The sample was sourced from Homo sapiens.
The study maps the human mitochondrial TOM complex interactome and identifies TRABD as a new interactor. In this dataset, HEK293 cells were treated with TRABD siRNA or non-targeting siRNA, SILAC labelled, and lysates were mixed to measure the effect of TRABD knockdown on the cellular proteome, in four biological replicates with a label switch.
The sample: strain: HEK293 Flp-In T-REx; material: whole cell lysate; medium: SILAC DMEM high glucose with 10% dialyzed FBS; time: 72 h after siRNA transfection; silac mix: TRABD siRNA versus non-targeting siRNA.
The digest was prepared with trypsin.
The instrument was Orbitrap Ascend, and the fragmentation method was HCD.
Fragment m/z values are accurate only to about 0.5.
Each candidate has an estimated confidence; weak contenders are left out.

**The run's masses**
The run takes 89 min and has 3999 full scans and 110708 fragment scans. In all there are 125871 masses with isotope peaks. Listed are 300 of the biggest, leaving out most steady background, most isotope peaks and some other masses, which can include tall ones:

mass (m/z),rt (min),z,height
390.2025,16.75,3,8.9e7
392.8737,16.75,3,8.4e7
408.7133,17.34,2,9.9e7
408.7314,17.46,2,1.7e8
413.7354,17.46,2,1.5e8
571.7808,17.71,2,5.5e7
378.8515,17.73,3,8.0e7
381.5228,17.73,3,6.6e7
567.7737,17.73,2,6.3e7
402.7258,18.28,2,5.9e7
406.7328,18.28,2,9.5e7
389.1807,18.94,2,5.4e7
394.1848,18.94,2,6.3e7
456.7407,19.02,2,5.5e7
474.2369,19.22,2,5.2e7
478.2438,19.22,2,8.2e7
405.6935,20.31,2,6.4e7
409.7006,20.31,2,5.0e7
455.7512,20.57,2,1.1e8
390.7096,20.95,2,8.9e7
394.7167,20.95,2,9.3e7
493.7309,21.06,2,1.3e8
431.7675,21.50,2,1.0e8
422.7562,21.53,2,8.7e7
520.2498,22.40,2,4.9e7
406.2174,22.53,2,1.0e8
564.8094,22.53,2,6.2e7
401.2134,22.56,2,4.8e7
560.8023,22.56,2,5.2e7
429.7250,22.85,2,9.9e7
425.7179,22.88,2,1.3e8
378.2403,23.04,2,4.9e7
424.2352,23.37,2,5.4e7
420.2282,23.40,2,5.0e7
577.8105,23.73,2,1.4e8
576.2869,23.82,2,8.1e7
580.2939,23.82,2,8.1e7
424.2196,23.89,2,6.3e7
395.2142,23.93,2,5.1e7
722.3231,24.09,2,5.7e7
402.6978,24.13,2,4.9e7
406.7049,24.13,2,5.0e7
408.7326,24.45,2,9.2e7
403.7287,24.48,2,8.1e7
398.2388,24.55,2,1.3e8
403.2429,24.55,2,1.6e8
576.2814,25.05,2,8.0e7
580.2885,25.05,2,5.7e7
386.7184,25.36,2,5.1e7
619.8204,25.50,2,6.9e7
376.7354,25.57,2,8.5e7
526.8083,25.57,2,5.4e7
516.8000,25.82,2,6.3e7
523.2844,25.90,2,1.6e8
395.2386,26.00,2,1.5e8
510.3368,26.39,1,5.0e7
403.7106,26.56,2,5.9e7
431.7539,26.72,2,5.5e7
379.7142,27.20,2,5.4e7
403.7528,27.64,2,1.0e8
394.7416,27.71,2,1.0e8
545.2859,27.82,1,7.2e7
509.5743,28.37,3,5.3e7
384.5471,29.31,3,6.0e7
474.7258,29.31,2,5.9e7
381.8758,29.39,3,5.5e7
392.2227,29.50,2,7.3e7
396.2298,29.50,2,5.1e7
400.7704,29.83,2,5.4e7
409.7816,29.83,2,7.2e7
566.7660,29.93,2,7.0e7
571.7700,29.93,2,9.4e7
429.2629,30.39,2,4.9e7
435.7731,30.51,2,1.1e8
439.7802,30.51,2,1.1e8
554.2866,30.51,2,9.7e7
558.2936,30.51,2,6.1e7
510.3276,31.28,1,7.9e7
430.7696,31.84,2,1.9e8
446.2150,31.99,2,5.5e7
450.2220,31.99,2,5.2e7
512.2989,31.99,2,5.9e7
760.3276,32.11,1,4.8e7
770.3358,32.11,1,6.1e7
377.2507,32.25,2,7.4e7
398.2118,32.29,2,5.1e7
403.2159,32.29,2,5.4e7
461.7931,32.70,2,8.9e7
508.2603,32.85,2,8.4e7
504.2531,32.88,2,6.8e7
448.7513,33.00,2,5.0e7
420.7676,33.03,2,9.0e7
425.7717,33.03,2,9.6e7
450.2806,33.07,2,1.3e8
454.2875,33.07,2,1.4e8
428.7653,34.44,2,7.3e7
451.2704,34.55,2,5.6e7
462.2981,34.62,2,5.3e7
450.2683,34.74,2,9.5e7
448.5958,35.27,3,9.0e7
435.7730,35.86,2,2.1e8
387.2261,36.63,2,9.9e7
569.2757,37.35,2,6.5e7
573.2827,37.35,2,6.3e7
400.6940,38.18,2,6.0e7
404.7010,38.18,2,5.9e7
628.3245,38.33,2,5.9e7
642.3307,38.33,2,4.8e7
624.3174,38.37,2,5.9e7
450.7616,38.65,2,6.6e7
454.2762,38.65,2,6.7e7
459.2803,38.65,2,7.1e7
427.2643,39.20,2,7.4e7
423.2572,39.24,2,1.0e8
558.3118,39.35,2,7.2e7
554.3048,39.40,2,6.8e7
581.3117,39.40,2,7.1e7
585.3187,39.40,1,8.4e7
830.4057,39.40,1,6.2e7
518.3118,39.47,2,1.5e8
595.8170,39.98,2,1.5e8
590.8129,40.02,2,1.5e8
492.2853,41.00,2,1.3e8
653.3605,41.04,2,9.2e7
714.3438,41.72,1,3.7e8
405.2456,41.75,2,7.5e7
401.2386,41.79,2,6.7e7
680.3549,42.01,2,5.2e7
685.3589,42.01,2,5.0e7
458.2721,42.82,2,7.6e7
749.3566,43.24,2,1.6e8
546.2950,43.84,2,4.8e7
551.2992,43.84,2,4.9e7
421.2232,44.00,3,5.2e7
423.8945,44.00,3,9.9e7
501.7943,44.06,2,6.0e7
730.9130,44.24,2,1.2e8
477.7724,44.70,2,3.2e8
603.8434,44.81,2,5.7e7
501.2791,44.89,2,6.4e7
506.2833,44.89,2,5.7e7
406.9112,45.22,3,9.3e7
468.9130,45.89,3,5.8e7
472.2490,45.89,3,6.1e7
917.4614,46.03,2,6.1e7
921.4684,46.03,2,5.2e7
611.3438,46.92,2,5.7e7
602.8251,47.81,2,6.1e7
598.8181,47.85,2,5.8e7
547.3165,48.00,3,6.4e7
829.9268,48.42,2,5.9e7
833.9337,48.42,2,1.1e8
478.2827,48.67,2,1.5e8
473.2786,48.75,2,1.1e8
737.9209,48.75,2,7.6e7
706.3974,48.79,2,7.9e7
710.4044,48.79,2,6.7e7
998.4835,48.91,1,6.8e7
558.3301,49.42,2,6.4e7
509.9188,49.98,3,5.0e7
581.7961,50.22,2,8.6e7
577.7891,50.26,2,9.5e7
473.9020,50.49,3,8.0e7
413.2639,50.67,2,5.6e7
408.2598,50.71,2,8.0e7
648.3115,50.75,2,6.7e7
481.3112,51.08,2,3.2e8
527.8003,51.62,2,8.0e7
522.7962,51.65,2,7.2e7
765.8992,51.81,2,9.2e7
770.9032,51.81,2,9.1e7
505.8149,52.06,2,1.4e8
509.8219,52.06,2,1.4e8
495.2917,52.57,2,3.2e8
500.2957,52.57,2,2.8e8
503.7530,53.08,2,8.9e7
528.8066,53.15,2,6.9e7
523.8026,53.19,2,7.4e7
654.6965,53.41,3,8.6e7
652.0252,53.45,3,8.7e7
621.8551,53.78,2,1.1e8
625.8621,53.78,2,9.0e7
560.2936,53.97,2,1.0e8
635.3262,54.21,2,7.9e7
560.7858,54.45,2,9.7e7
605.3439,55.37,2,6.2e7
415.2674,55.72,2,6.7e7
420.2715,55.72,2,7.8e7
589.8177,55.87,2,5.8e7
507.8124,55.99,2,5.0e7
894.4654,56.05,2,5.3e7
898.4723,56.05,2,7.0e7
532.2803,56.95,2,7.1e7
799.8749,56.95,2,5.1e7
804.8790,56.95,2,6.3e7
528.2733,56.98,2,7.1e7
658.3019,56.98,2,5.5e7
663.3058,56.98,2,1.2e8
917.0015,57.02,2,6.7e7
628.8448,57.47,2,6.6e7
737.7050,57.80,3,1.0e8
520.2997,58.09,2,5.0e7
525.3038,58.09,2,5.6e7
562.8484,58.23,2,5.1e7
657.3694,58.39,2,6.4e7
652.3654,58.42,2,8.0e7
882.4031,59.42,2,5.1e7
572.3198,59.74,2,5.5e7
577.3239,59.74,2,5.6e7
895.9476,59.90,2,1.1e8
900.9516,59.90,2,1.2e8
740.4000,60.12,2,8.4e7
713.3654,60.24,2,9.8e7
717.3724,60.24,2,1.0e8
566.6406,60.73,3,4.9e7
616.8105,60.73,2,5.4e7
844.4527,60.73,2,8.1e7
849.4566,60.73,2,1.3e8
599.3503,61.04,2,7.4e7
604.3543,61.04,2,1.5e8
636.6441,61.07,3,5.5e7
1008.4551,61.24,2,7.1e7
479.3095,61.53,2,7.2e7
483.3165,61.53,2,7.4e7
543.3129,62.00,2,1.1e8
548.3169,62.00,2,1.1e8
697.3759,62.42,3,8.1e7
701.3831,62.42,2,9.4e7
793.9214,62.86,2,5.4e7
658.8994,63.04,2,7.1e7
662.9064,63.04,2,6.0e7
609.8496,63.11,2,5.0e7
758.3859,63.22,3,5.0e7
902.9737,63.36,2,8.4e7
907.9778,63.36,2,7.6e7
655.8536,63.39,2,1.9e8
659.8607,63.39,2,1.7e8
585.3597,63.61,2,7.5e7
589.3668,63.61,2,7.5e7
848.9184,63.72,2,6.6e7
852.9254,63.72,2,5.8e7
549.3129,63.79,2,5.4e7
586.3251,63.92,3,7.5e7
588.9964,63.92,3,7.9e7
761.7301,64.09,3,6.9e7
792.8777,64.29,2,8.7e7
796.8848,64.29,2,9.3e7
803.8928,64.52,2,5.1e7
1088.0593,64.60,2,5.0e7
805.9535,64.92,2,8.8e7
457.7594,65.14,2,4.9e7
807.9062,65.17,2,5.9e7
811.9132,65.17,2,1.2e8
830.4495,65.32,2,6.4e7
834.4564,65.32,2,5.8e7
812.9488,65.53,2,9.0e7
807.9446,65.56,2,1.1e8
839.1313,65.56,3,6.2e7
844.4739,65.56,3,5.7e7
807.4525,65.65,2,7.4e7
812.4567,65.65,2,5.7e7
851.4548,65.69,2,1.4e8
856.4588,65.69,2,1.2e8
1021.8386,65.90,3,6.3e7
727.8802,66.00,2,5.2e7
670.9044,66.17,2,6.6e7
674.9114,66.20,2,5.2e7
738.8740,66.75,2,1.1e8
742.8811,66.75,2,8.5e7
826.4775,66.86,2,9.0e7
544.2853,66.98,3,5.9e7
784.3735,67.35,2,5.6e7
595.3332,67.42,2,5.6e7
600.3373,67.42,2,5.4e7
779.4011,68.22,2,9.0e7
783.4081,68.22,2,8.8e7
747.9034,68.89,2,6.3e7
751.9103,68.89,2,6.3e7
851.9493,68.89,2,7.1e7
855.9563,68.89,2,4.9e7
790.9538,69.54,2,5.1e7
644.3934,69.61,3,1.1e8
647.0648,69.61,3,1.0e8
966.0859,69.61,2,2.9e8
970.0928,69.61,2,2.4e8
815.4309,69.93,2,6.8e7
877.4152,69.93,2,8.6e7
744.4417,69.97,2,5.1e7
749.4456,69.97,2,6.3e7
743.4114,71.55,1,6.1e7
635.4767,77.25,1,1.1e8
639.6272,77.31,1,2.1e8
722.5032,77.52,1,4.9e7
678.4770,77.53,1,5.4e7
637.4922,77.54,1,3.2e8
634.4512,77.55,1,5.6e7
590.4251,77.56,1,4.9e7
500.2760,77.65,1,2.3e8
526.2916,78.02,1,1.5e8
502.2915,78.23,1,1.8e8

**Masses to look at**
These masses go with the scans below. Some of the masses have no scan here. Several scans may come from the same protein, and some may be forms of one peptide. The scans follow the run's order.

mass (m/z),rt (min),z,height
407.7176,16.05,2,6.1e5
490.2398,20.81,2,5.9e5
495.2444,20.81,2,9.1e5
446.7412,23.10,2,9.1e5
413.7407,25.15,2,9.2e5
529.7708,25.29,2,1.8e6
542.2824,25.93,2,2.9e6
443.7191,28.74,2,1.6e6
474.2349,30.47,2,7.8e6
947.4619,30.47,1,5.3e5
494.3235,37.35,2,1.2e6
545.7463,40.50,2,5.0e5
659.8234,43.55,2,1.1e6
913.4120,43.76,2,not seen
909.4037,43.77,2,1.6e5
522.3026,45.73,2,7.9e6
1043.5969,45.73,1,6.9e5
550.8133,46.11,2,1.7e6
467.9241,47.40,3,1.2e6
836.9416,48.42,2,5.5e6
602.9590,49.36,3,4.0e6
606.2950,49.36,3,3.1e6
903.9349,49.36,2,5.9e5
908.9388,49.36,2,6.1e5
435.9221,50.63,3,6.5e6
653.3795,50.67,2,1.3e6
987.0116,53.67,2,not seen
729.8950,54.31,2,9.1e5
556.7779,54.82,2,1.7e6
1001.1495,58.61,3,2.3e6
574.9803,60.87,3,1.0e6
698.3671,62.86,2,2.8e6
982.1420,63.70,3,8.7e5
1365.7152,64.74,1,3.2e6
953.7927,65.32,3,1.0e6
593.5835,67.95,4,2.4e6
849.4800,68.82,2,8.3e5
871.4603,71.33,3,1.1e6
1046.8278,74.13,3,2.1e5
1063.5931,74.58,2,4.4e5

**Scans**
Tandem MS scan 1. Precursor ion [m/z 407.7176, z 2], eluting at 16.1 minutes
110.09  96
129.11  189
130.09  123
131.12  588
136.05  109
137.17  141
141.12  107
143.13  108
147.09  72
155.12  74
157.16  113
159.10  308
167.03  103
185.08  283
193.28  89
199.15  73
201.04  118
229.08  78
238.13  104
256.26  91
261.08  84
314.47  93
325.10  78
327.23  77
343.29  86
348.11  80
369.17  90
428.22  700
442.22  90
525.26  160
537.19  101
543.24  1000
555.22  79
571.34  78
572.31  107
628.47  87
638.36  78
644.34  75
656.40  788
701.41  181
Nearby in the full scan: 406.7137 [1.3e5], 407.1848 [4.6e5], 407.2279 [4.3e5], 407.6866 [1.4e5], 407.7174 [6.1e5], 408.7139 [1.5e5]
Ion assignments:
* 185.08 = y1
* 256.26 = y2
* 327.23 = y3
* 428.22 = y4
* 543.24 = y5
* 656.40 = y6
* 159.10 = b2
* 167.03 = y1-H2O
* 238.13 = y2-H2O
* 525.26 = y5-H2O
* 638.36 = y6-H2O
* 141.12 = b2-H2O
* 369.17 = b4-H2O
* 131.12 = a2
Potential peptides:
1) SALDTAAR[+10.0083] [very strong, 99%]

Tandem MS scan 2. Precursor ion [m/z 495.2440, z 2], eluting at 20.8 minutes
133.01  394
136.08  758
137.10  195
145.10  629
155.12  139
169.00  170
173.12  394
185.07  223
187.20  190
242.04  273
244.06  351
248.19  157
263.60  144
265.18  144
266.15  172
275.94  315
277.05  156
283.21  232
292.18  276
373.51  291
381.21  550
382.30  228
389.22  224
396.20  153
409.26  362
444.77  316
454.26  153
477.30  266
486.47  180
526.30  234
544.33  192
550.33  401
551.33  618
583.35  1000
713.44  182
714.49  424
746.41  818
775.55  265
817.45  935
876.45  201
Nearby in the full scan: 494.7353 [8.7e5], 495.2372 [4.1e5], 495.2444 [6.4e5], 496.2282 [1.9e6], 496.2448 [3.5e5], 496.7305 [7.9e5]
Ion assignments:
* 185.07 = y1
* 242.04 = y2
* 389.22 = y3
* 526.30 = y4
* 263.60 = y4²⁺
* 583.35 = y5
* 746.41 = y6
* 817.45 = y7
* 409.26 = y7²⁺
* 444.77 = y8²⁺
* 173.12 = b2
* 244.06 = b3
* 155.12 = b2-H2O
* 145.10 = a2
* 292.18 = y5²⁺ or b6-H2O²⁺
* 486.47 = precursor-H2O²⁺
* 136.08 = imm. Y
Potential peptides:
1) TAAYGHFGR[+10.0083] [very strong, 99%]

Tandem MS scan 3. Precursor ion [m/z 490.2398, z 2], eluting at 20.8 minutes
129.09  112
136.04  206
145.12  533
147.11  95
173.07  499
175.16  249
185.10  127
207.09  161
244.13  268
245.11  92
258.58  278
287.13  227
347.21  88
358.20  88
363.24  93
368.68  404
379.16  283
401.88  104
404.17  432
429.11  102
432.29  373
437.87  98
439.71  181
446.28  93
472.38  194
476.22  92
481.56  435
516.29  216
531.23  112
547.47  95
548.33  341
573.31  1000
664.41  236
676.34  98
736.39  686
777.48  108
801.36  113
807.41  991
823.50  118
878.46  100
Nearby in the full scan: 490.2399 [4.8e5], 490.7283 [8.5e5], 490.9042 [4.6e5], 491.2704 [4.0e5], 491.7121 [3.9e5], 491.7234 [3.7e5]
Relative to scan 2, this peptide measures about 10.01 Da lighter. The peaks in common include scan 2's b2 and b3. Moved by the same mass, divided by the ion's charge: that scan's y1 to 175.16, y3 to 379.16, y4 to 516.29, y4²⁺ to 258.58, y5 to 573.31.
Ion assignments:
* 175.16 = y1
* 379.16 = y3
* 516.29 = y4
* 258.58 = y4²⁺
* 573.31 = y5
* 287.13 = y5²⁺
* 736.39 = y6
* 368.68 = y6²⁺
* 807.41 = y7
* 404.17 = y7²⁺
* 878.46 = y8
* 439.71 = y8²⁺
* 173.07 = b2
* 244.13 = b3
* 446.28 = b5-H2O
* 145.12 = a2
* 481.56 = precursor-H2O²⁺
* 136.04 = imm. Y
Potential peptides:
1) TAAYGHFGR [very strong, 99%]

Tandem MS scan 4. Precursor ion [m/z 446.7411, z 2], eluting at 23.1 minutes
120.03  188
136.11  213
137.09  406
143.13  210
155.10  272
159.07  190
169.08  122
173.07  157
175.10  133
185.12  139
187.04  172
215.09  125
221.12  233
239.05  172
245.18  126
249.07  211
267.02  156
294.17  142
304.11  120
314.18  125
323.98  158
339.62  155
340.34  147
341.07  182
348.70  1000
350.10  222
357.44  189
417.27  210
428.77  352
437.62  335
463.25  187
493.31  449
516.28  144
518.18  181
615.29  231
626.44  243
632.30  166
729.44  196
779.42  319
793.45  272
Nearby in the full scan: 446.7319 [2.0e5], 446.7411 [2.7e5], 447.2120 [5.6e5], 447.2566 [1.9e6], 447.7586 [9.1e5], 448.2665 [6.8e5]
Ion assignments:
* 155.10 = y1
* 341.07 = y2
* 626.44 = y5
* 267.02 = b2
* 137.09 = y1-H2O
* 249.07 = b2-H2O
* 350.10 = b3-H2O
* 463.25 = b4-H2O
* 239.05 = a2
* 437.62 = precursor-H2O²⁺
* 159.07 = imm. W
Potential peptides:
1) EHTLAWK[+8.0142] [strong, 90%]

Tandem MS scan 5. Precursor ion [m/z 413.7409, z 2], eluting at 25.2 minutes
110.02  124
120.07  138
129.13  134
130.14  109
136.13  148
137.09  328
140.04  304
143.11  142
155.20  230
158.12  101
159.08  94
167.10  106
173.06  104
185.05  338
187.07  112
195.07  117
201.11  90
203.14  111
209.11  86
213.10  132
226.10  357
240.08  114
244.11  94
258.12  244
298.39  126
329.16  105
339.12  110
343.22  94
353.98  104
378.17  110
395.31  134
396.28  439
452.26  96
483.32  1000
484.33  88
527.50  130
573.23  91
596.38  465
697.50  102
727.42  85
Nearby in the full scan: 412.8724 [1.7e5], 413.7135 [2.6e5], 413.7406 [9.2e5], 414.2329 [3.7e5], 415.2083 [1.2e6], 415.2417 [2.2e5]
Ion assignments:
* 155.20 = y1
* 226.10 = y2
* 339.12 = y3
* 396.28 = y4
* 483.32 = y5
* 596.38 = y6
* 697.50 = y7
* 137.09 = y1-H2O
* 209.11 = y2-NH3
* 213.10 = b2-H2O
* 203.14 = a2
* 484.33 = y5+i
Potential peptides:
1) ETLSGLAK[+8.0142] [very strong, 99%]

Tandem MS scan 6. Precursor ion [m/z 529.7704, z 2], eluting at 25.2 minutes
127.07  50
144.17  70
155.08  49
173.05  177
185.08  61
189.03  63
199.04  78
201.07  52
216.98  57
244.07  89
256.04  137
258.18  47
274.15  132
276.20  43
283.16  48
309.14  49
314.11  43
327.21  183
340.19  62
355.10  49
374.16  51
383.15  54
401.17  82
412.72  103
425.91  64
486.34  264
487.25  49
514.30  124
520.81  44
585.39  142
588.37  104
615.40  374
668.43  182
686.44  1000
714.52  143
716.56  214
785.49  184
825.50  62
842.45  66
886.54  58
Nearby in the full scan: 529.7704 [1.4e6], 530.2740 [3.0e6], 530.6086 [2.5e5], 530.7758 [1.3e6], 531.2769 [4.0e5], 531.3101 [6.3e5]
Ion assignments:
* 185.08 = y1
* 314.11 = y2
* 401.17 = y3
* 514.30 = y4
* 615.40 = y5
* 686.44 = y6
* 785.49 = y7
* 886.54 = y8
* 173.05 = b2
* 274.15 = b3
* 383.15 = y3-H2O
* 668.43 = y6-H2O
* 155.08 = b2-H2O
* 256.04 = b3-H2O
* 355.10 = b4-H2O
* 520.81 = precursor-H2O²⁺
Potential peptides:
1) GDTVATLSER[+10.0083] [very strong, 99%]

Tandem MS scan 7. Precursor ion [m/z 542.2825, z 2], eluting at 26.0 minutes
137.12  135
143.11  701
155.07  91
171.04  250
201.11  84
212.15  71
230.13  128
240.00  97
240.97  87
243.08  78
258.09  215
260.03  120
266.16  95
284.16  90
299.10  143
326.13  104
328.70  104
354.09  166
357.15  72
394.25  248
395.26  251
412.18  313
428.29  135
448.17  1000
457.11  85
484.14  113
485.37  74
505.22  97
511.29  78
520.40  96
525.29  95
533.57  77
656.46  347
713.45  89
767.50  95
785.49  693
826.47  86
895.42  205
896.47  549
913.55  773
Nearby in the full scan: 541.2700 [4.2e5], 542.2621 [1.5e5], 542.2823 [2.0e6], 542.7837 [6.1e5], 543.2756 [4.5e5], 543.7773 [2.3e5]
Ion assignments:
* 155.07 = y1
* 284.16 = y2
* 412.18 = y3
* 656.46 = y5
* 328.70 = y5²⁺
* 785.49 = y6
* 913.55 = y7
* 171.04 = b2
* 299.10 = b3
* 428.29 = b4
* 137.12 = y1-H2O
* 266.16 = y2-H2O
* 394.25 = y3-H2O
* 395.26 = y3-NH3
* 525.29 = y4-H2O
* 767.50 = y6-H2O
* 896.47 = y7-NH3
* 143.11 = a2
* 533.57 = precursor-H2O²⁺
Potential peptides:
1) AVQEIMQEK[+8.0142] [very strong, 99%]

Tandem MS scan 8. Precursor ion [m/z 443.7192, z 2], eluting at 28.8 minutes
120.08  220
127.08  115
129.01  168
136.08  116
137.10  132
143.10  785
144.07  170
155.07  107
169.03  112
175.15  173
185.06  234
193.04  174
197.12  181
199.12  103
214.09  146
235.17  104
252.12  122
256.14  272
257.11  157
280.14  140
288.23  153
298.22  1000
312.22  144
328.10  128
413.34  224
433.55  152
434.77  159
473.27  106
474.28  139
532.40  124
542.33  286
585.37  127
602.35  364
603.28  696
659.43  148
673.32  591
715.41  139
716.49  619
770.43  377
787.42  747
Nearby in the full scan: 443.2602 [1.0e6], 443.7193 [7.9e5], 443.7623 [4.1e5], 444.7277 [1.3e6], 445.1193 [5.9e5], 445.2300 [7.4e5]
Ion assignments:
* 185.06 = y1
* 298.22 = y2
* 413.34 = y3
* 542.33 = y4
* 673.32 = y5
* 787.42 = y6
* 214.09 = b2
* 474.28 = b4
* 280.14 = y2-H2O
* 197.12 = b2-NH3
* 328.10 = b3-NH3
* 434.77 = precursor-H2O²⁺
Potential peptides:
1) VNMEDLR[+10.0083] [very strong, 99%]

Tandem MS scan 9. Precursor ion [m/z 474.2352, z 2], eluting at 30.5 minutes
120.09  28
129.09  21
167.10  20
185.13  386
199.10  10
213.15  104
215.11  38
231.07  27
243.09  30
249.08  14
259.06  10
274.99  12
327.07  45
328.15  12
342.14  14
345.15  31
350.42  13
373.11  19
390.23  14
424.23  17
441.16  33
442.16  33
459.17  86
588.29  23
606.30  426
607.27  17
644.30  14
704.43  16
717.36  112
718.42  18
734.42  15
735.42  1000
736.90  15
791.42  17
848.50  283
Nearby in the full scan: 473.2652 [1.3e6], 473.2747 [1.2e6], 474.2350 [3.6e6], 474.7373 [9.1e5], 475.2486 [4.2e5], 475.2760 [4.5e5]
Ion assignments:
* 345.15 = y2
* 459.17 = y3
* 606.30 = y4
* 735.42 = y5
* 848.50 = y6
* 213.15 = b2
* 167.10 = y1-H2O
* 327.07 = y2-H2O
* 441.16 = y3-H2O
* 588.29 = y4-H2O
* 717.36 = y5-H2O
* 185.13 = y1 or a2
* 120.09 = imm. F
* 607.27 = y4+i
* 718.42 = y5-H2O+i
Potential peptides:
1) VLEFNC[+57.0215]R[+10.0083] [very strong, 99%]

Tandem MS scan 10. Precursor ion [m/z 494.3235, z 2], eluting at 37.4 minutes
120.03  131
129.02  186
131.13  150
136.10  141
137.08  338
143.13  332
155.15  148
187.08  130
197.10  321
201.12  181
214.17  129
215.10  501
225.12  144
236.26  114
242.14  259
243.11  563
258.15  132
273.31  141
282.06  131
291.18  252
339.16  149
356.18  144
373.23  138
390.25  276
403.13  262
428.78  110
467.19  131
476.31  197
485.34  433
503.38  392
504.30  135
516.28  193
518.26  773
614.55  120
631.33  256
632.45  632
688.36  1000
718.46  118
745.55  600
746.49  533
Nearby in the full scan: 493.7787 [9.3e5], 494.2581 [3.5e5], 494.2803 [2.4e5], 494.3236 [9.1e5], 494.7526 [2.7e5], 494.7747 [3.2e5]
Ion assignments:
* 155.15 = y1
* 291.18 = y2
* 390.25 = y3
* 503.38 = y4
* 632.45 = y5
* 745.55 = y6
* 243.11 = b2
* 356.18 = b3
* 137.08 = y1-H2O
* 273.31 = y2-H2O
* 225.12 = b2-H2O
* 467.19 = b4-H2O
* 215.10 = a2
* 373.23 = y3-NH3 or y6²⁺
* 485.34 = precursor-H2O²⁺
* 504.30 = y4+i
Potential peptides:
1) ELLEIVK[+8.0142]K[+8.0142] [very strong, 99%]

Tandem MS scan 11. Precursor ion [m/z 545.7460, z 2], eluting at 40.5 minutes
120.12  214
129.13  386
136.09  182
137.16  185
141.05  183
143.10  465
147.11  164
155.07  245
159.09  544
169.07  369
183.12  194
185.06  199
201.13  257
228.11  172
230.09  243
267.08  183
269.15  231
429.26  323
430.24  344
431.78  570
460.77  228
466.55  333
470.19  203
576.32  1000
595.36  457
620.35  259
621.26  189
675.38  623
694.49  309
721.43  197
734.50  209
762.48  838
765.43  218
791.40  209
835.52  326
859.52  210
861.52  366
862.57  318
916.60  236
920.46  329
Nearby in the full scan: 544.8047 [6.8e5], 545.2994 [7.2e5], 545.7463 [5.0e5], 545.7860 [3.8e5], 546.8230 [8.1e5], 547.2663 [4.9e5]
Ion assignments:
* 155.07 = y1
* 269.15 = y3
* 429.26 = y4
* 576.32 = y5
* 675.38 = y6
* 861.52 = y7
* 230.09 = b2
* 137.16 = y1-H2O
* 120.12 = imm. F
* 159.09 = imm. W
Potential peptides:
1) DNWVFC[+57.0215]GGK[+8.0142] [very strong, 99%]

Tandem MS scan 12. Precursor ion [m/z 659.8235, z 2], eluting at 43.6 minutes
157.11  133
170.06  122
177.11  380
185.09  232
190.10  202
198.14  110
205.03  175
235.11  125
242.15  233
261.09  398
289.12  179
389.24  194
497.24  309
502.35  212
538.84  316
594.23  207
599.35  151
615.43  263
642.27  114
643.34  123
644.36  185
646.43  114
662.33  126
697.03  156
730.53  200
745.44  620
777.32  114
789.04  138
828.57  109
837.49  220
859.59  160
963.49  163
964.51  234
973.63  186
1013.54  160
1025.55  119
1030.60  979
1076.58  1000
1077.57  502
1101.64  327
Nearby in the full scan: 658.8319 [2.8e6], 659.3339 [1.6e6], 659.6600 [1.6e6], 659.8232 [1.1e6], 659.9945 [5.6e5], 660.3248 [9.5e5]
Ion assignments:
* 261.09 = b2
* 730.53 = b6
* 859.59 = b7
* 157.11 = y1-H2O
* 599.35 = b5-H2O
Potential peptides:
1) EMDLQIERER [weak, 45%]
2) anything else [weak, 55%]

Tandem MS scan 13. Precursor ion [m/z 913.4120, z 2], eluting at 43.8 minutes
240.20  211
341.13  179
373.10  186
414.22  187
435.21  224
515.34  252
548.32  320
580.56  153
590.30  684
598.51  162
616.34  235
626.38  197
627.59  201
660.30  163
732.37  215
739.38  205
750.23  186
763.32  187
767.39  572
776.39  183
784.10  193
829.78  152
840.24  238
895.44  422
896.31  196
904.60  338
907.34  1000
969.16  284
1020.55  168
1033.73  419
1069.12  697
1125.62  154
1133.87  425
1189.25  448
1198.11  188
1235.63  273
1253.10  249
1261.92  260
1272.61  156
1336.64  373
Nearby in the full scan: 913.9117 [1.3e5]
Ion assignments:
* 515.34 = y4
* 616.34 = y5
* 763.32 = y6
* 1020.55 = y8
* 1235.63 = y10
* 1336.64 = y11
* 341.13 = b4-H2O
* 660.30 = b7-H2O
* 904.60 = precursor-H2O²⁺
Potential peptides:
1) VGSDMTSQQEFTSC[+57.0215]LK[+8.0142] [strong, 90%]

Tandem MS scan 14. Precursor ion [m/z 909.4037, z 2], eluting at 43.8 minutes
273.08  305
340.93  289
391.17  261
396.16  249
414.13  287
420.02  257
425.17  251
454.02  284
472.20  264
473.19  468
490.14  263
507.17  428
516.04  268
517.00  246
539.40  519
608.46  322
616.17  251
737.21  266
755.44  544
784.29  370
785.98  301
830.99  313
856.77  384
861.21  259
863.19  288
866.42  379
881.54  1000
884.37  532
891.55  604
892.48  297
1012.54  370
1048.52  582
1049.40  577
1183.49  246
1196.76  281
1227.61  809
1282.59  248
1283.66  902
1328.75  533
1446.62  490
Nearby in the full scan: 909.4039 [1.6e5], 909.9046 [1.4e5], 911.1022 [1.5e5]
Against scan 13, the neutral mass is about 8.02 Da lighter. Moved by the same mass: scan 13's y4 to 507.17, y5 to 608.46, y6 to 755.44, y8 to 1012.54, y10 to 1227.61.
Ion assignments:
* 420.02 = y3
* 507.17 = y4
* 608.46 = y5
* 755.44 = y6
* 884.37 = y7
* 1012.54 = y8
* 1227.61 = y10
* 1328.75 = y11
* 490.14 = b5
* 472.20 = b5-H2O
Potential peptides:
1) VGSDMTSQQEFTSC[+57.0215]LK [very strong, 99%]

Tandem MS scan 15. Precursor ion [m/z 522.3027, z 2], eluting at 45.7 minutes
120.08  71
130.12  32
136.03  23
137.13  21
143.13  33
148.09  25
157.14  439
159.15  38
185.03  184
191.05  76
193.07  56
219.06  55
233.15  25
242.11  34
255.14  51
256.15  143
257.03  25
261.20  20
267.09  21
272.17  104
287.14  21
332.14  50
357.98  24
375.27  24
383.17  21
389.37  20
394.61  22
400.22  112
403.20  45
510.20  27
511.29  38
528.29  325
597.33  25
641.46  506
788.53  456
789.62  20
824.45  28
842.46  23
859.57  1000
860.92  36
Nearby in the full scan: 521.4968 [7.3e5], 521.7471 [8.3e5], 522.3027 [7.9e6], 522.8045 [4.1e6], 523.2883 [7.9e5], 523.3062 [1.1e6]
Ion assignments:
* 272.17 = y2
* 400.22 = y3
* 528.29 = y4
* 641.46 = y5
* 788.53 = y6
* 859.57 = y7
* 185.03 = b2
* 256.15 = b3
* 403.20 = b4
* 255.14 = y2-NH3
* 383.17 = y3-NH3
* 511.29 = y4-NH3
* 842.46 = y7-NH3
* 157.14 = a2
* 375.27 = a4
* 120.08 = imm. F
* 789.62 = y6+i
Potential peptides:
1) AIAFLQQPR [very strong, 99%]

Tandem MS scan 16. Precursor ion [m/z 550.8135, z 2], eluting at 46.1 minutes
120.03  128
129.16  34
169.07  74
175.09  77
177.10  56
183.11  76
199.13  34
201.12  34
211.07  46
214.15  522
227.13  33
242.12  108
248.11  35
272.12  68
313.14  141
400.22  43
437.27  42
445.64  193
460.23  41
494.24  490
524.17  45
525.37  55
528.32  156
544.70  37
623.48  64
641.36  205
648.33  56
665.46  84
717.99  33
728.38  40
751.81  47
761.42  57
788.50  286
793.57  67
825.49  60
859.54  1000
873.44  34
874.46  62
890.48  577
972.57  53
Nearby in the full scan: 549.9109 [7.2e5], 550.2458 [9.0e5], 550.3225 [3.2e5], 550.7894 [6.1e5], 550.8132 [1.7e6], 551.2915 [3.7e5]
Compared with scan 15, this peptide measures about 57.02 Da heavier. The peaks in common include that scan's y2, y3, y4, y5, y6 and y7. Shifted by that mass: scan 15's b2 to 242.12, b3 to 313.14, b4 to 460.23.
Ion assignments:
* 175.09 = y1
* 272.12 = y2
* 400.22 = y3
* 528.32 = y4
* 641.36 = y5
* 788.50 = y6
* 859.54 = y7
* 972.57 = y8
* 129.16 = b1
* 242.12 = b2
* 313.14 = b3
* 460.23 = b4
* 214.15 = a2
* 120.03 = imm. F
Potential peptides:
1) [+57.0215]-AIAFLQQPR [strong, 85%]
2) anything else [very weak, 15%]

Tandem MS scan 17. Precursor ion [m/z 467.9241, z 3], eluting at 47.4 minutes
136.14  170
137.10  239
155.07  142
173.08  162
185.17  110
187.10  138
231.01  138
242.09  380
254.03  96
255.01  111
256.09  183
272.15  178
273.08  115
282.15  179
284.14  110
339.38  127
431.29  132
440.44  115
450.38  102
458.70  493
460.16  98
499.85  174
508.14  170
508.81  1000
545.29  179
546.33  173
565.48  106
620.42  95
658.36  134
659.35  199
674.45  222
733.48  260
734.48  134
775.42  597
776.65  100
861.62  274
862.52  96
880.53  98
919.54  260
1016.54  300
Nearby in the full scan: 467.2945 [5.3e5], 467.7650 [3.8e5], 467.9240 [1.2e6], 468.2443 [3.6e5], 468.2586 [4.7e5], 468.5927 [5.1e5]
Ion assignments:
* 155.07 = y1
* 242.09 = y2
* 620.42 = y5
* 733.48 = y6
* 919.54 = y7
* 460.16 = y7²⁺
* 1016.54 = y8
* 508.81 = y8²⁺
* 565.48 = y9²⁺
* 499.85 = y8-H2O²⁺
* 255.01 = b3-H2O
* 256.09 = b3-NH3
* 137.10 = y1-H2O or b3²⁺
* 734.48 = y6+i
Potential peptides:
1) NGTLPWLR[+10.0083]PDSK[+8.0142] [very strong, 99%]

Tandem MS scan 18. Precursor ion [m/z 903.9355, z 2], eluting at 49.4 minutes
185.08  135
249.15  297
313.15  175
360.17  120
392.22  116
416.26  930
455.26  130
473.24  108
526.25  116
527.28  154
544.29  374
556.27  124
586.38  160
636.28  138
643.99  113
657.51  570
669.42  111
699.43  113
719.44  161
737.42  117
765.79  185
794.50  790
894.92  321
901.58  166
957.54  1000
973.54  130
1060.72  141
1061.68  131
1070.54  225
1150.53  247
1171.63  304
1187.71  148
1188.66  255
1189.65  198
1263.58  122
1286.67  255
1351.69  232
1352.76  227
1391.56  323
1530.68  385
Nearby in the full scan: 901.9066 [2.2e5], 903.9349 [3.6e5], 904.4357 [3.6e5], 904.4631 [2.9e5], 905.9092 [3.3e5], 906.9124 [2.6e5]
Ion assignments:
* 416.26 = y4
* 544.29 = y5
* 657.51 = y6
* 794.50 = y7
* 957.54 = y8
* 1070.54 = y9
* 1171.63 = y10
* 586.38 = y10²⁺
* 1286.67 = y11
* 643.99 = y11²⁺
* 1530.68 = y13
* 765.79 = y13²⁺
* 392.22 = b3
* 636.28 = b5
* 737.42 = b6
* 1150.53 = b9
* 1263.58 = b10
* 1391.56 = b11
* 526.25 = y5-H2O
* 527.28 = y5-NH3
* 699.43 = y12-H2O²⁺
* 719.44 = b6-H2O
* 249.15 = a2
* 894.92 = precursor-H2O²⁺
Potential peptides:
1) YLDEDTIYHLQPSGR [very strong, 99%]

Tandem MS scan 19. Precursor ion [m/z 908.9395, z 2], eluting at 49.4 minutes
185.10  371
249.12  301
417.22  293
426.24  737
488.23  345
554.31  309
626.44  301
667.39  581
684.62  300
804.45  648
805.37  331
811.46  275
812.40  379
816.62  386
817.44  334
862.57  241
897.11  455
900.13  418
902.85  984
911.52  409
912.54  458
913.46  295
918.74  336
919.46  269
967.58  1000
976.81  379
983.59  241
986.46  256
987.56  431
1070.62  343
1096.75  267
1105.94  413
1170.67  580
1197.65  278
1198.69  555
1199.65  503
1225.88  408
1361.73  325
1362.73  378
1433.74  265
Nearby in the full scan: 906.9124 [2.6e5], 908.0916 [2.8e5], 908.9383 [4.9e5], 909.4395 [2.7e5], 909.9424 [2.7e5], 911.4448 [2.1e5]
Relative to scan 18, the neutral mass is about 10.01 Da heavier. Moved by the same mass: scan 18's y4 to 426.24, y5 to 554.31, y6 to 667.39, y7 to 804.45, y8 to 967.58.
Ion assignments:
* 185.10 = y1
* 426.24 = y4
* 554.31 = y5
* 667.39 = y6
* 804.45 = y7
* 967.58 = y8
* 249.12 = a2
* 900.13 = precursor-H2O²⁺
* 805.37 = y7+i
Potential peptides:
1) YLDEDTIYHLQPSGR[+10.0083] [strong, 90%]

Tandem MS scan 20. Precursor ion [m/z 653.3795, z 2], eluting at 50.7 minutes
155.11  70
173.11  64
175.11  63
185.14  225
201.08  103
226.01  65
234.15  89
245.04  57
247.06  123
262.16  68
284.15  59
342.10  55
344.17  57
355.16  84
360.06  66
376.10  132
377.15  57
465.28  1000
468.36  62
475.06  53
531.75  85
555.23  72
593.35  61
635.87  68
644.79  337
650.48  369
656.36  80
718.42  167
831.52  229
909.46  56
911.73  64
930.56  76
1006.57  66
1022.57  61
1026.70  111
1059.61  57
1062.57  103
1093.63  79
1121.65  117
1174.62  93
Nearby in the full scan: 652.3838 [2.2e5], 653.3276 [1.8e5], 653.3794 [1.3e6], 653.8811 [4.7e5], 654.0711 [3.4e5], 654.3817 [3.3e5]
Ion assignments:
* 185.14 = y1
* 284.15 = y2
* 650.48 = y6
* 465.28 = y8²⁺
* 262.16 = b2
* 656.36 = b5
* 909.46 = b8
* 1022.57 = b9
* 1121.65 = b10
* 1026.70 = y9-H2O
* 1174.62 = y10-NH3
* 245.04 = b2-NH3
* 360.06 = b3-NH3
* 234.15 = a2
* 1093.63 = a10
* 644.79 = precursor-H2O²⁺
Potential peptides:
1) NFDLR[+10.0083]PGVIVR[+10.0083] [very strong, 99%]

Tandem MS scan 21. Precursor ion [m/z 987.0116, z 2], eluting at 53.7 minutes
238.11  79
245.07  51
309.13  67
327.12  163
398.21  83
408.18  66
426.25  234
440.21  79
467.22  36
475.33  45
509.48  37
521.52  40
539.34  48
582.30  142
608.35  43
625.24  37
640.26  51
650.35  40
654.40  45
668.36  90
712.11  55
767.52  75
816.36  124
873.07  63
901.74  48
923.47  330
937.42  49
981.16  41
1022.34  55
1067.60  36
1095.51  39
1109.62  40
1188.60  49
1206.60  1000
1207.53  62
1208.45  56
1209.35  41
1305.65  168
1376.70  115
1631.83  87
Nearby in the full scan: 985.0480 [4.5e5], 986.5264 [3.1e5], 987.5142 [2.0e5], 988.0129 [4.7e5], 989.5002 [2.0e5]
Ion assignments:
* 440.21 = y4
* 582.30 = y6
* 923.47 = y9
* 1109.62 = y11
* 1206.60 = y12
* 1305.65 = y13
* 1376.70 = y14
* 1631.83 = y17
* 816.36 = y17²⁺
* 873.07 = y18²⁺
* 937.42 = y19²⁺
* 668.36 = b7
* 767.52 = b8
* 1188.60 = y12-H2O
* 650.35 = b7-H2O
* 640.26 = a7
* 1207.53 = y12+i
Potential peptides:
1) VELPGTAVPSVPEDAAPASR[+10.0083] [very strong, 99%]

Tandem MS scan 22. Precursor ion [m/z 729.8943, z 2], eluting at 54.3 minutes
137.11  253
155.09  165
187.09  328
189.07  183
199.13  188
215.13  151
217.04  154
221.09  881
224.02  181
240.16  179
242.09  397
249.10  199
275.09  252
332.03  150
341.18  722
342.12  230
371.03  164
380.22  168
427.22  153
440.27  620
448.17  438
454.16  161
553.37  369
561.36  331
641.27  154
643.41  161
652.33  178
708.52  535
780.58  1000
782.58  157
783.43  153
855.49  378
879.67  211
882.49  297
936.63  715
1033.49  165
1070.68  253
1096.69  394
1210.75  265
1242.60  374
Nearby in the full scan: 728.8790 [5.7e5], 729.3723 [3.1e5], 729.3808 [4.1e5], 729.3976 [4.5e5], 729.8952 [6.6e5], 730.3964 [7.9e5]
Ion assignments:
* 155.09 = y1
* 242.09 = y2
* 341.18 = y3
* 440.27 = y4
* 553.37 = y5
* 652.33 = y6
* 780.58 = y8
* 879.67 = y9
* 936.63 = y10
* 1096.69 = y11
* 1210.75 = y12
* 249.10 = b2
* 137.11 = y1-H2O
* 224.02 = y2-H2O
* 221.09 = a2
Potential peptides:
1) TFNC[+57.0215]GVGAVLVVSK[+8.0142] [very strong, 99%]

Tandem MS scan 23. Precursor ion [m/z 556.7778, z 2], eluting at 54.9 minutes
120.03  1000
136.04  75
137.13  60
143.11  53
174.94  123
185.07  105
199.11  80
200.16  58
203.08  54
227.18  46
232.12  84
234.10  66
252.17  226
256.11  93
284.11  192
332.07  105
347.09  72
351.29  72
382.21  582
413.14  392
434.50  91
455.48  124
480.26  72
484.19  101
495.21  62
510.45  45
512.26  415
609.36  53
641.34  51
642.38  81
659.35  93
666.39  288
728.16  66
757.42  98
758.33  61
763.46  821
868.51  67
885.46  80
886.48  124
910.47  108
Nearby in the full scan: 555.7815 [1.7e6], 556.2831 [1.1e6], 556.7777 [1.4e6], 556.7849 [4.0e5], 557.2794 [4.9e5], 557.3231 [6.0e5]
Ion assignments:
* 252.17 = y2
* 351.29 = y3
* 480.26 = y4
* 666.39 = y5
* 763.46 = y6
* 382.21 = y6²⁺
* 910.47 = y7
* 203.08 = b2
* 234.10 = y2-H2O
* 185.07 = b2-H2O
* 332.07 = b3-H2O
* 174.94 = a2
* 120.03 = imm. F
Potential peptides:
1) DSFPWEVPK[+8.0142] [very strong, 99%]

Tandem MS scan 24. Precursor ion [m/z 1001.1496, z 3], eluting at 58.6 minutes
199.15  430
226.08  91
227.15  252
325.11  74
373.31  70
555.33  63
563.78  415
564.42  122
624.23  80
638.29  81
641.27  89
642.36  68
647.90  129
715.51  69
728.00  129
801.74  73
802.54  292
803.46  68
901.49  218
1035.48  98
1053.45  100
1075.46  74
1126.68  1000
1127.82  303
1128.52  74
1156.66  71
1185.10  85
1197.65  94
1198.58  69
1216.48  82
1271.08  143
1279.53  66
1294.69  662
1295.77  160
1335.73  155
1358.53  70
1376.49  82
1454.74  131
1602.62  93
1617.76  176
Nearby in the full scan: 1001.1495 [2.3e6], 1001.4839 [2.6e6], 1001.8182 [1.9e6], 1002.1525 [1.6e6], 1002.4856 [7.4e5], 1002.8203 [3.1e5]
Ion assignments: no assignments
Potential peptides: no reliable match

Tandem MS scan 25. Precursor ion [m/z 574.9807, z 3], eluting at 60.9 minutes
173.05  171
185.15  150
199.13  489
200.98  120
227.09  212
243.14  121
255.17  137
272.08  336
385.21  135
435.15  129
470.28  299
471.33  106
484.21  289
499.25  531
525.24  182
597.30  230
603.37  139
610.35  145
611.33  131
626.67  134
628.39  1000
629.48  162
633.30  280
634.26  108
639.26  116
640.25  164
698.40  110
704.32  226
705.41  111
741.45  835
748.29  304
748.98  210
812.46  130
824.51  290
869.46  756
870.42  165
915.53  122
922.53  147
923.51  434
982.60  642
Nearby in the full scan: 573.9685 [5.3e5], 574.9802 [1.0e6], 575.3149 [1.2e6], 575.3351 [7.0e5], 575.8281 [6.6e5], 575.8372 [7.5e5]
Ion assignments:
* 272.08 = y2
* 385.21 = y3
* 499.25 = y4
* 628.39 = y5
* 741.45 = y6
* 484.21 = b4
* 597.30 = b5
* 698.40 = b6
* 812.46 = b8
* 869.46 = b9
* 435.15 = b9²⁺
* 982.60 = b10
* 255.17 = y2-NH3
* 610.35 = y5-H2O
* 629.48 = y5+i
* 870.42 = b9+i
Potential peptides:
1) [+57.0215]-AFAHITGGGLLENIPR [moderate, 65%]
2) AFAH[+57.0215]ITGGGLLENIPR [very weak, 10%]
3) anything else [very weak, 25%]
These differ only in where the modification sits.

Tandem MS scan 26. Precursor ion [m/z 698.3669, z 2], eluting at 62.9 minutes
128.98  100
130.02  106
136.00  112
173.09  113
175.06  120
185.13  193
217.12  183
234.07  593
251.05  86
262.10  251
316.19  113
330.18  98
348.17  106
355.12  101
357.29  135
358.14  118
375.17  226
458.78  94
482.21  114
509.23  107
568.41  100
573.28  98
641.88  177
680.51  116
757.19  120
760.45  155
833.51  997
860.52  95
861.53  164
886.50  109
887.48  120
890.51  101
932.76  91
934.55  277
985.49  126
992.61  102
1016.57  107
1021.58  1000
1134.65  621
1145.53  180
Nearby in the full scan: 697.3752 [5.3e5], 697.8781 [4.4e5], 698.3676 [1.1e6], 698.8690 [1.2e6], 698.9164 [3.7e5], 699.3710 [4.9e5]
Ion assignments:
* 185.13 = y1
* 348.17 = y2
* 833.51 = y6
* 934.55 = y7
* 1021.58 = y8
* 1134.65 = y9
* 262.10 = b2
* 375.17 = b3
* 330.18 = y2-H2O
* 458.78 = y7-H2O²⁺
* 357.29 = b3-H2O
* 234.07 = a2
* 760.45 = a7
* 136.00 = imm. Y
Potential peptides:
1) NFLSTPQFLYR[+10.0083] [very strong, 99%]

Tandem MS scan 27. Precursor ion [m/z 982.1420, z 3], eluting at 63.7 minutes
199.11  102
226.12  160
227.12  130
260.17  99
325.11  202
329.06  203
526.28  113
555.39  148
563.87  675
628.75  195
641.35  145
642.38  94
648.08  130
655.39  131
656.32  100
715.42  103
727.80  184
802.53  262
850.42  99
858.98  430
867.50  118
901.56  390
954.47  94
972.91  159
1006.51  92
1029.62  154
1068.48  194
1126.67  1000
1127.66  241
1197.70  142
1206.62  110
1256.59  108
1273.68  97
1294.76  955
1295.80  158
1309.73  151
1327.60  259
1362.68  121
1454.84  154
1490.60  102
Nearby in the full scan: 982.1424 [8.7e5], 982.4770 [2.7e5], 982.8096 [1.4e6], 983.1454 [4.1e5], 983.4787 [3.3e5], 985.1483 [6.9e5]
Ion assignments:
* 260.17 = y2
* 715.42 = y6
* 802.53 = y7
* 901.56 = y8
* 1029.62 = y9
* 1126.67 = y10
* 563.87 = y10²⁺
* 1197.70 = y11
* 1294.76 = y12
* 648.08 = y12²⁺
* 1454.84 = y13
* 954.47 = b10
* 1068.48 = b12
* 1256.59 = b14
* 628.75 = b14²⁺
* 1327.60 = b15
* 1490.60 = b16
* 655.39 = b15-H2O²⁺
* 199.11 = a2
* 1127.66 = y10+i
* 1295.80 = y12+i
Potential peptides:
1) LLEGDGGPNTGGMGAYC[+57.0215]PAPQVSNDLLLK [very strong, 99%]

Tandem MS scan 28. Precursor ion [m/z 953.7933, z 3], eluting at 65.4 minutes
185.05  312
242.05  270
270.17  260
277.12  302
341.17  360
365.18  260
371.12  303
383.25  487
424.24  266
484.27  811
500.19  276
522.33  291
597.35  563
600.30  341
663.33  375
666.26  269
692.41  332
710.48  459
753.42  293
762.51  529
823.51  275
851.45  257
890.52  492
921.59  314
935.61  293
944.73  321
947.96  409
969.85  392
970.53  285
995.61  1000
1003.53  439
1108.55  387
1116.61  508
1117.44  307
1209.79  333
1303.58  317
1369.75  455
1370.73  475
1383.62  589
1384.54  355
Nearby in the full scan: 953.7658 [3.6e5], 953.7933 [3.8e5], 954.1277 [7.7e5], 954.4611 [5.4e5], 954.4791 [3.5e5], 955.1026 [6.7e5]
Ion assignments:
* 185.05 = y1
* 383.25 = y3
* 484.27 = y4
* 597.35 = y5
* 710.48 = y6
* 823.51 = y7
* 995.61 = y9
* 1108.55 = y10
* 1209.79 = y11
* 969.85 = y18²⁺
* 666.26 = b6
* 753.42 = b7
* 365.18 = y3-H2O
* 270.17 = b3-H2O
* 947.96 = precursor-H2O³⁺
Potential peptides:
1) SSLQYSSPAPDGC[+57.0215]GDQTLGDLLLTPTR[+10.0083] [strong, 90%]

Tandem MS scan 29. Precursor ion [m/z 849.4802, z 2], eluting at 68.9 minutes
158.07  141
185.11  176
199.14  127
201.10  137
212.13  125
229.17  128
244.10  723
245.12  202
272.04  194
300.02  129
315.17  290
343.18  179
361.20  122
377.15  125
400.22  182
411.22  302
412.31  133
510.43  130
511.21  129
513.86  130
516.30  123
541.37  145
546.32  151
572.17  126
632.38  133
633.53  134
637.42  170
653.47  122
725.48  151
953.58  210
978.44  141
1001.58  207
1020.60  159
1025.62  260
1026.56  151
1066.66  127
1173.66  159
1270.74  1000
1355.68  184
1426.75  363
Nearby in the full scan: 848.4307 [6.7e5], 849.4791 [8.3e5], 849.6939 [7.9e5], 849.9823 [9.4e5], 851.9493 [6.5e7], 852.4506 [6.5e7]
Ion assignments:
* 212.13 = y2
* 1173.66 = y11
* 1270.74 = y12
* 201.10 = b2
* 315.17 = b3
* 725.48 = b7
* 411.22 = b4-NH3
* 400.22 = a4
Potential peptides:
1) ISNIPSLIFLDATTGK[+8.0142] [moderate, 70%]
2) anything else [very weak, 30%]

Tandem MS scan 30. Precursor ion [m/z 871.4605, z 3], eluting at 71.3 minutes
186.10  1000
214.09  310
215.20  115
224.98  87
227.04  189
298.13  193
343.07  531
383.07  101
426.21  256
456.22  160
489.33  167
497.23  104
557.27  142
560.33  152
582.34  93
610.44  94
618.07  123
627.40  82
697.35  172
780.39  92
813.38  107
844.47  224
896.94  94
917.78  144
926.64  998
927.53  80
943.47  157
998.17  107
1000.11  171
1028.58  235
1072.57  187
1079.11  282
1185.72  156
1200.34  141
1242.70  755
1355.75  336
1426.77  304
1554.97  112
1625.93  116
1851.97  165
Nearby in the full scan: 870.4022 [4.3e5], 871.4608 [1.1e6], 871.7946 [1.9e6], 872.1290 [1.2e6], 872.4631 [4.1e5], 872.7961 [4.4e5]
Ion assignments:
* 489.33 = y5
* 560.33 = y6
* 697.35 = y7
* 844.47 = y8
* 943.47 = y9
* 1072.57 = y10
* 1185.72 = y11
* 1242.70 = y12
* 1355.75 = y13
* 1426.77 = y14
* 1554.97 = y15
* 1625.93 = y16
* 813.38 = y16²⁺
* 1851.97 = y18
* 926.64 = y18²⁺
* 618.07 = y18³⁺
* 1000.11 = y19²⁺
* 1028.58 = y20²⁺
* 1079.11 = y21²⁺
* 1200.34 = y23²⁺
* 214.09 = b2
* 343.07 = b3
* 456.22 = b4
* 557.27 = b5
* 186.10 = a2
Potential peptides:
1) [+57.0215]-GVEITGFPEAQALGLEVFHAGTALK [moderate, 70%]
2) anything else [very weak, 30%]

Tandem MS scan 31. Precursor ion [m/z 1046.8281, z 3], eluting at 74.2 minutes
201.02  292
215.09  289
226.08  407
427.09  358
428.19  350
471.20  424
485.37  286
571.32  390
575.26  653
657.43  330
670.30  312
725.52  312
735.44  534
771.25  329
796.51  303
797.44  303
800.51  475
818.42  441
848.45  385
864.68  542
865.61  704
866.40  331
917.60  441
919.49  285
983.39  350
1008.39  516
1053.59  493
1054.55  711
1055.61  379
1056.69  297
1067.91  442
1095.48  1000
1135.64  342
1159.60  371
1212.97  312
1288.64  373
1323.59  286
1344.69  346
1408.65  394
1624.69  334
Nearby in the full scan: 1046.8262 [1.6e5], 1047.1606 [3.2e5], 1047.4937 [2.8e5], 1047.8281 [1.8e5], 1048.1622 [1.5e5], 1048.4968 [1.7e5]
Ion assignments:
* 428.19 = y4
* 215.09 = y4²⁺
* 575.26 = y5
* 735.44 = y6
* 848.45 = y7
* 1008.39 = y8
* 1095.48 = y9
* 1323.59 = y11
* 1624.69 = y14
* 818.42 = b9
* 1159.60 = b12
* 1288.64 = b13
* 201.02 = b2-H2O
Potential peptides:
1) AFGAAGETIVIEELLDGEEVSC[+57.0215]LC[+57.0215]FTDGK[+8.0142] [strong, 90%]

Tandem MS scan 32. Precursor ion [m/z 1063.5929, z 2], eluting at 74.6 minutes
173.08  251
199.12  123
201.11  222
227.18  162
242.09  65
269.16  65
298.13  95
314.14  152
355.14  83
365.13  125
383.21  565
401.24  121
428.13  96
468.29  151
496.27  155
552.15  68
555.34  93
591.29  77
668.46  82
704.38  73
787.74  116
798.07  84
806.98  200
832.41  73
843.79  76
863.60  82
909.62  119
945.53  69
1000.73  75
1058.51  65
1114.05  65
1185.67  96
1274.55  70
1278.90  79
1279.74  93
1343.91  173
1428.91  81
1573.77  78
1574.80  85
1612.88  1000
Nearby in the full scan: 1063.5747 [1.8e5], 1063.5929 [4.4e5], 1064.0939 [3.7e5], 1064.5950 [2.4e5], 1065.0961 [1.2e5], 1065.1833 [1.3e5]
Ion assignments:
* 468.29 = y4
* 555.34 = y5
* 668.46 = y6
* 909.62 = y8
* 1185.67 = y10
* 1612.88 = y14
* 806.98 = y14²⁺
* 863.60 = y15²⁺
* 201.11 = b2
* 314.14 = b3
* 401.24 = b4
* 798.07 = y14-H2O²⁺
* 383.21 = b4-H2O
* 496.27 = b5-H2O
* 173.08 = a2
Potential peptides:
1) SLLSIPNTDYIQLLSEIAK[+8.0142] [very strong, 99%]

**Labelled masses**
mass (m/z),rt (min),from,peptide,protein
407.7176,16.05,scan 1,SALDTAAR[+10.0083],FAM3C
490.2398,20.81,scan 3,TAAYGHFGR,MAT2A
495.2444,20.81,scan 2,TAAYGHFGR[+10.0083],MAT2A
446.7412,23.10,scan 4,EHTLAWK[+8.0142],GART
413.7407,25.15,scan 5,ETLSGLAK[+8.0142],PEX19
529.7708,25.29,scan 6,GDTVATLSER[+10.0083],GART
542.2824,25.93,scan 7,AVQEIMQEK[+8.0142],GART
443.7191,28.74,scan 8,VNMEDLR[+10.0083],SEPTIN11 (or a close relative)
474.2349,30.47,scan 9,VLEFNC[+57.0215]R[+10.0083],GART
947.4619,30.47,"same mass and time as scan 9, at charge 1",VLEFNC[+57.0215]R[+10.0083],GART
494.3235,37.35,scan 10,ELLEIVK[+8.0142]K[+8.0142],MAT2A
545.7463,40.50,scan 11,DNWVFC[+57.0215]GGK[+8.0142],FAM3C
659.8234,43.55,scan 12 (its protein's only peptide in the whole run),EMDLQIERER (only a guess),"PPM1H, if the peptide is right (rests on one peptide)"
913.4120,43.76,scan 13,VGSDMTSQQEFTSC[+57.0215]LK[+8.0142],PEX19
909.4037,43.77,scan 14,VGSDMTSQQEFTSC[+57.0215]LK,PEX19
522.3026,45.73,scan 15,AIAFLQQPR,GART
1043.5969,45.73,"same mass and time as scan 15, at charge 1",AIAFLQQPR,GART
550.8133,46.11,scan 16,[+57.0215]-AIAFLQQPR,GART
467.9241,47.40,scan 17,NGTLPWLR[+10.0083]PDSK[+8.0142],MAT2A
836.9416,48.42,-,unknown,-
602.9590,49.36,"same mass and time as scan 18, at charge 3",YLDEDTIYHLQPSGR,MAT2A
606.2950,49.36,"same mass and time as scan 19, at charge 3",YLDEDTIYHLQPSGR[+10.0083],MAT2A
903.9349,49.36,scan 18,YLDEDTIYHLQPSGR,MAT2A
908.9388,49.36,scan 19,YLDEDTIYHLQPSGR[+10.0083],MAT2A
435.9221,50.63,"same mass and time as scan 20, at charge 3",NFDLR[+10.0083]PGVIVR[+10.0083],MAT2A (or a close relative)
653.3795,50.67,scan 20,NFDLR[+10.0083]PGVIVR[+10.0083],MAT2A (or a close relative)
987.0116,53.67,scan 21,VELPGTAVPSVPEDAAPASR[+10.0083],SLC12A2
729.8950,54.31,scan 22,TFNC[+57.0215]GVGAVLVVSK[+8.0142],GART
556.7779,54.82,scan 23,DSFPWEVPK[+8.0142],MAT2A
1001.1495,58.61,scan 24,unknown,-
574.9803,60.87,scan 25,[+57.0215]-AFAHITGGGLLENIPR (uncertain),"GART, if the peptide is right"
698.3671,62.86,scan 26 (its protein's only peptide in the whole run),NFLSTPQFLYR[+10.0083],DERL1 (rests on one peptide)
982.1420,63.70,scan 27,LLEGDGGPNTGGMGAYC[+57.0215]PAPQVSNDLLLK,GART
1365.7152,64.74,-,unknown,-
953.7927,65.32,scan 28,SSLQYSSPAPDGC[+57.0215]GDQTLGDLLLTPTR[+10.0083],GART
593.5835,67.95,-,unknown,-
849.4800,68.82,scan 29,ISNIPSLIFLDATTGK[+8.0142] (uncertain),"NXN, if the peptide is right"
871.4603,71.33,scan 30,[+57.0215]-GVEITGFPEAQALGLEVFHAGTALK (uncertain),"GART, if the peptide is right"
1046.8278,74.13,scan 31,AFGAAGETIVIEELLDGEEVSC[+57.0215]LC[+57.0215]FTDGK[+8.0142],GART
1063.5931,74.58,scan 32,SLLSIPNTDYIQLLSEIAK[+8.0142],PRKRA

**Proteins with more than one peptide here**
- Scans 1 and 11: 2 peptides of Protein FAM3C (FAM3C, Q92520). These scans cover residues 42-49 and 180-188 of its 227 residues.
- Scans 2, 3, 10, 17, 18, 19, 20 and 23: 6 peptides of S-adenosylmethionine synthase isoform type-2 (MAT2A, P31153). These scans cover residues 170-181, 235-249, 344-362 and 374-391 of its 395 residues. 1 of the peptides could also come from a close relative.
- Scans 4, 6, 7, 9, 15, 16, 22, 27, 28 and 31: 9 peptides of Trifunctional purine biosynthetic protein adenosine-3 (GART, P22102). These scans cover residues 14-20, 170-207, 221-249, 286-292, 425-433, 634-660, 730-743 and 966-975 of its 1010 residues. Scans 25 and 30 may belong here too.
- Scans 5, 13 and 14: 2 peptides of Peroxisomal biogenesis factor 19 (PEX19, P40855). These scans cover residues 115-138 of its 299 residues.